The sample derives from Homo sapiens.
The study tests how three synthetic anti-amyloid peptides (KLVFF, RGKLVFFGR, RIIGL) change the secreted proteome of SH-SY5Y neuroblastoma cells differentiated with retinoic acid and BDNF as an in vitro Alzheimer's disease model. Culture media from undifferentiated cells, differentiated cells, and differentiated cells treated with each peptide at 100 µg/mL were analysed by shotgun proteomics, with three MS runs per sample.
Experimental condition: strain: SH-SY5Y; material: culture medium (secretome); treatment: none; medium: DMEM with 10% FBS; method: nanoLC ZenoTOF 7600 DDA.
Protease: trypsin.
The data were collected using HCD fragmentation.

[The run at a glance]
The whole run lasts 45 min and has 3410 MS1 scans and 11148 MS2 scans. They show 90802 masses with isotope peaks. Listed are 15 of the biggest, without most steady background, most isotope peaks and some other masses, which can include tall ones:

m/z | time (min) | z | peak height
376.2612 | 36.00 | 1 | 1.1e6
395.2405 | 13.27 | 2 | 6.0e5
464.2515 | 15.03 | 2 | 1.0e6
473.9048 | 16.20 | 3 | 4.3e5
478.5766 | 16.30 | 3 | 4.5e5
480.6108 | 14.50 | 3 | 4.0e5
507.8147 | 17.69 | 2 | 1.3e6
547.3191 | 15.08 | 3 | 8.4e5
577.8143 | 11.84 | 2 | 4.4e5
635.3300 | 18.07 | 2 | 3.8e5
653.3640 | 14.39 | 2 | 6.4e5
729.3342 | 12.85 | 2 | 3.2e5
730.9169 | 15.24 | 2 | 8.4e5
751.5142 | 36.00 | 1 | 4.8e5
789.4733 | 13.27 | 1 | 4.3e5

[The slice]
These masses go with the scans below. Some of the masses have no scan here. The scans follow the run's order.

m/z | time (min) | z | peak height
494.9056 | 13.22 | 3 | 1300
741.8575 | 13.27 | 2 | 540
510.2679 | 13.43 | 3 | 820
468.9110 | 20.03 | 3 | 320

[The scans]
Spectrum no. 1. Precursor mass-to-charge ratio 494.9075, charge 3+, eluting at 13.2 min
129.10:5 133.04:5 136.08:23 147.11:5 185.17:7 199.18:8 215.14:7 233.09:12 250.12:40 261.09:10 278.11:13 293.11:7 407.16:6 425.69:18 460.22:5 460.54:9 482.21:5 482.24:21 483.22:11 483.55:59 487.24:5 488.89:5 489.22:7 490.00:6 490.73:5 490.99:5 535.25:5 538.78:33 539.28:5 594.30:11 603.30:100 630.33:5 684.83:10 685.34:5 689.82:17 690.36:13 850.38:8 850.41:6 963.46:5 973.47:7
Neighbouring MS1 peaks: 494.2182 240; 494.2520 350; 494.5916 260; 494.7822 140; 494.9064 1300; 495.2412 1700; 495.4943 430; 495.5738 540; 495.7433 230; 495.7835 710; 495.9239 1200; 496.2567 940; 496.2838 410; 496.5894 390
Leading candidate: NYELLC(cam)GDNTRK
Reliability: firm
Could also be: -
Ions assigned: y10++ (603.30), a2+ (250.12), y9++ (538.78), immonium Y (136.08), y8++ (482.24), y7++ (425.69), y6+ (690.36), b2+ (278.11), y10-H2O++ (594.30), y11++ (684.83), b2-NH3+ (261.09), b7+ (850.38), precursor-NH3+++ (489.22), b3+ (407.16), y1+ (147.11), y1-H2O+ (129.10), y8+ (963.46), precursor-H2O+++ (488.89)

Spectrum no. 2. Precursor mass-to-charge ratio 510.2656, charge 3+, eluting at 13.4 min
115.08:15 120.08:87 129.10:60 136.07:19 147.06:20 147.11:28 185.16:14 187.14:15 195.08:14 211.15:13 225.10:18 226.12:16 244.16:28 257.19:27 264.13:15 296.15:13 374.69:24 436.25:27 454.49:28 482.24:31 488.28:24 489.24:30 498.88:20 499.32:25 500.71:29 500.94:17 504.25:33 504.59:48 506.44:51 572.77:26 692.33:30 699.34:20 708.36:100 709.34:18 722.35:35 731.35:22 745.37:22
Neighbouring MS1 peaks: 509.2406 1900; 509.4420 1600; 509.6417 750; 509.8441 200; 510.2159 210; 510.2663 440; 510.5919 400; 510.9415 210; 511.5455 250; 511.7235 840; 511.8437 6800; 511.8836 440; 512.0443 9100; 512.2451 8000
Leading candidate: no confident match

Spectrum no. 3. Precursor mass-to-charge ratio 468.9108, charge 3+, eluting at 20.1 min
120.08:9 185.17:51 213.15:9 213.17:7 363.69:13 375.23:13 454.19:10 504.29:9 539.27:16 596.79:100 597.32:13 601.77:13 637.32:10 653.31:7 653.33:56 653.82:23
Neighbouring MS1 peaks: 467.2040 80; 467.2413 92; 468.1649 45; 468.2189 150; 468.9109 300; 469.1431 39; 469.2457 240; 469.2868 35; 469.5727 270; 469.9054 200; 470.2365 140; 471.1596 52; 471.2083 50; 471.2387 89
Leading candidate: VLDQYIFELSR with a sodium ion in place of a proton (+21.982 Da) (unlocalised)
Reliability: tentative
Could also be: -
Ions assigned: y9++ (596.79), y10++ (653.33), a2+ (185.17), y8++ (539.27), immonium F (120.08)

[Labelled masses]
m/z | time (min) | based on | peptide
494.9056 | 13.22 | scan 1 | NYELLC(cam)GDNTRK
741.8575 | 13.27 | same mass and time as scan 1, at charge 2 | NYELLC(cam)GDNTRK
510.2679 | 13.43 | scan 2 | no label
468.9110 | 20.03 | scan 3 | VLDQYIFELSR, carrying a sodium ion in place of a proton (+21.982 Da) at an undetermined site (only a guess)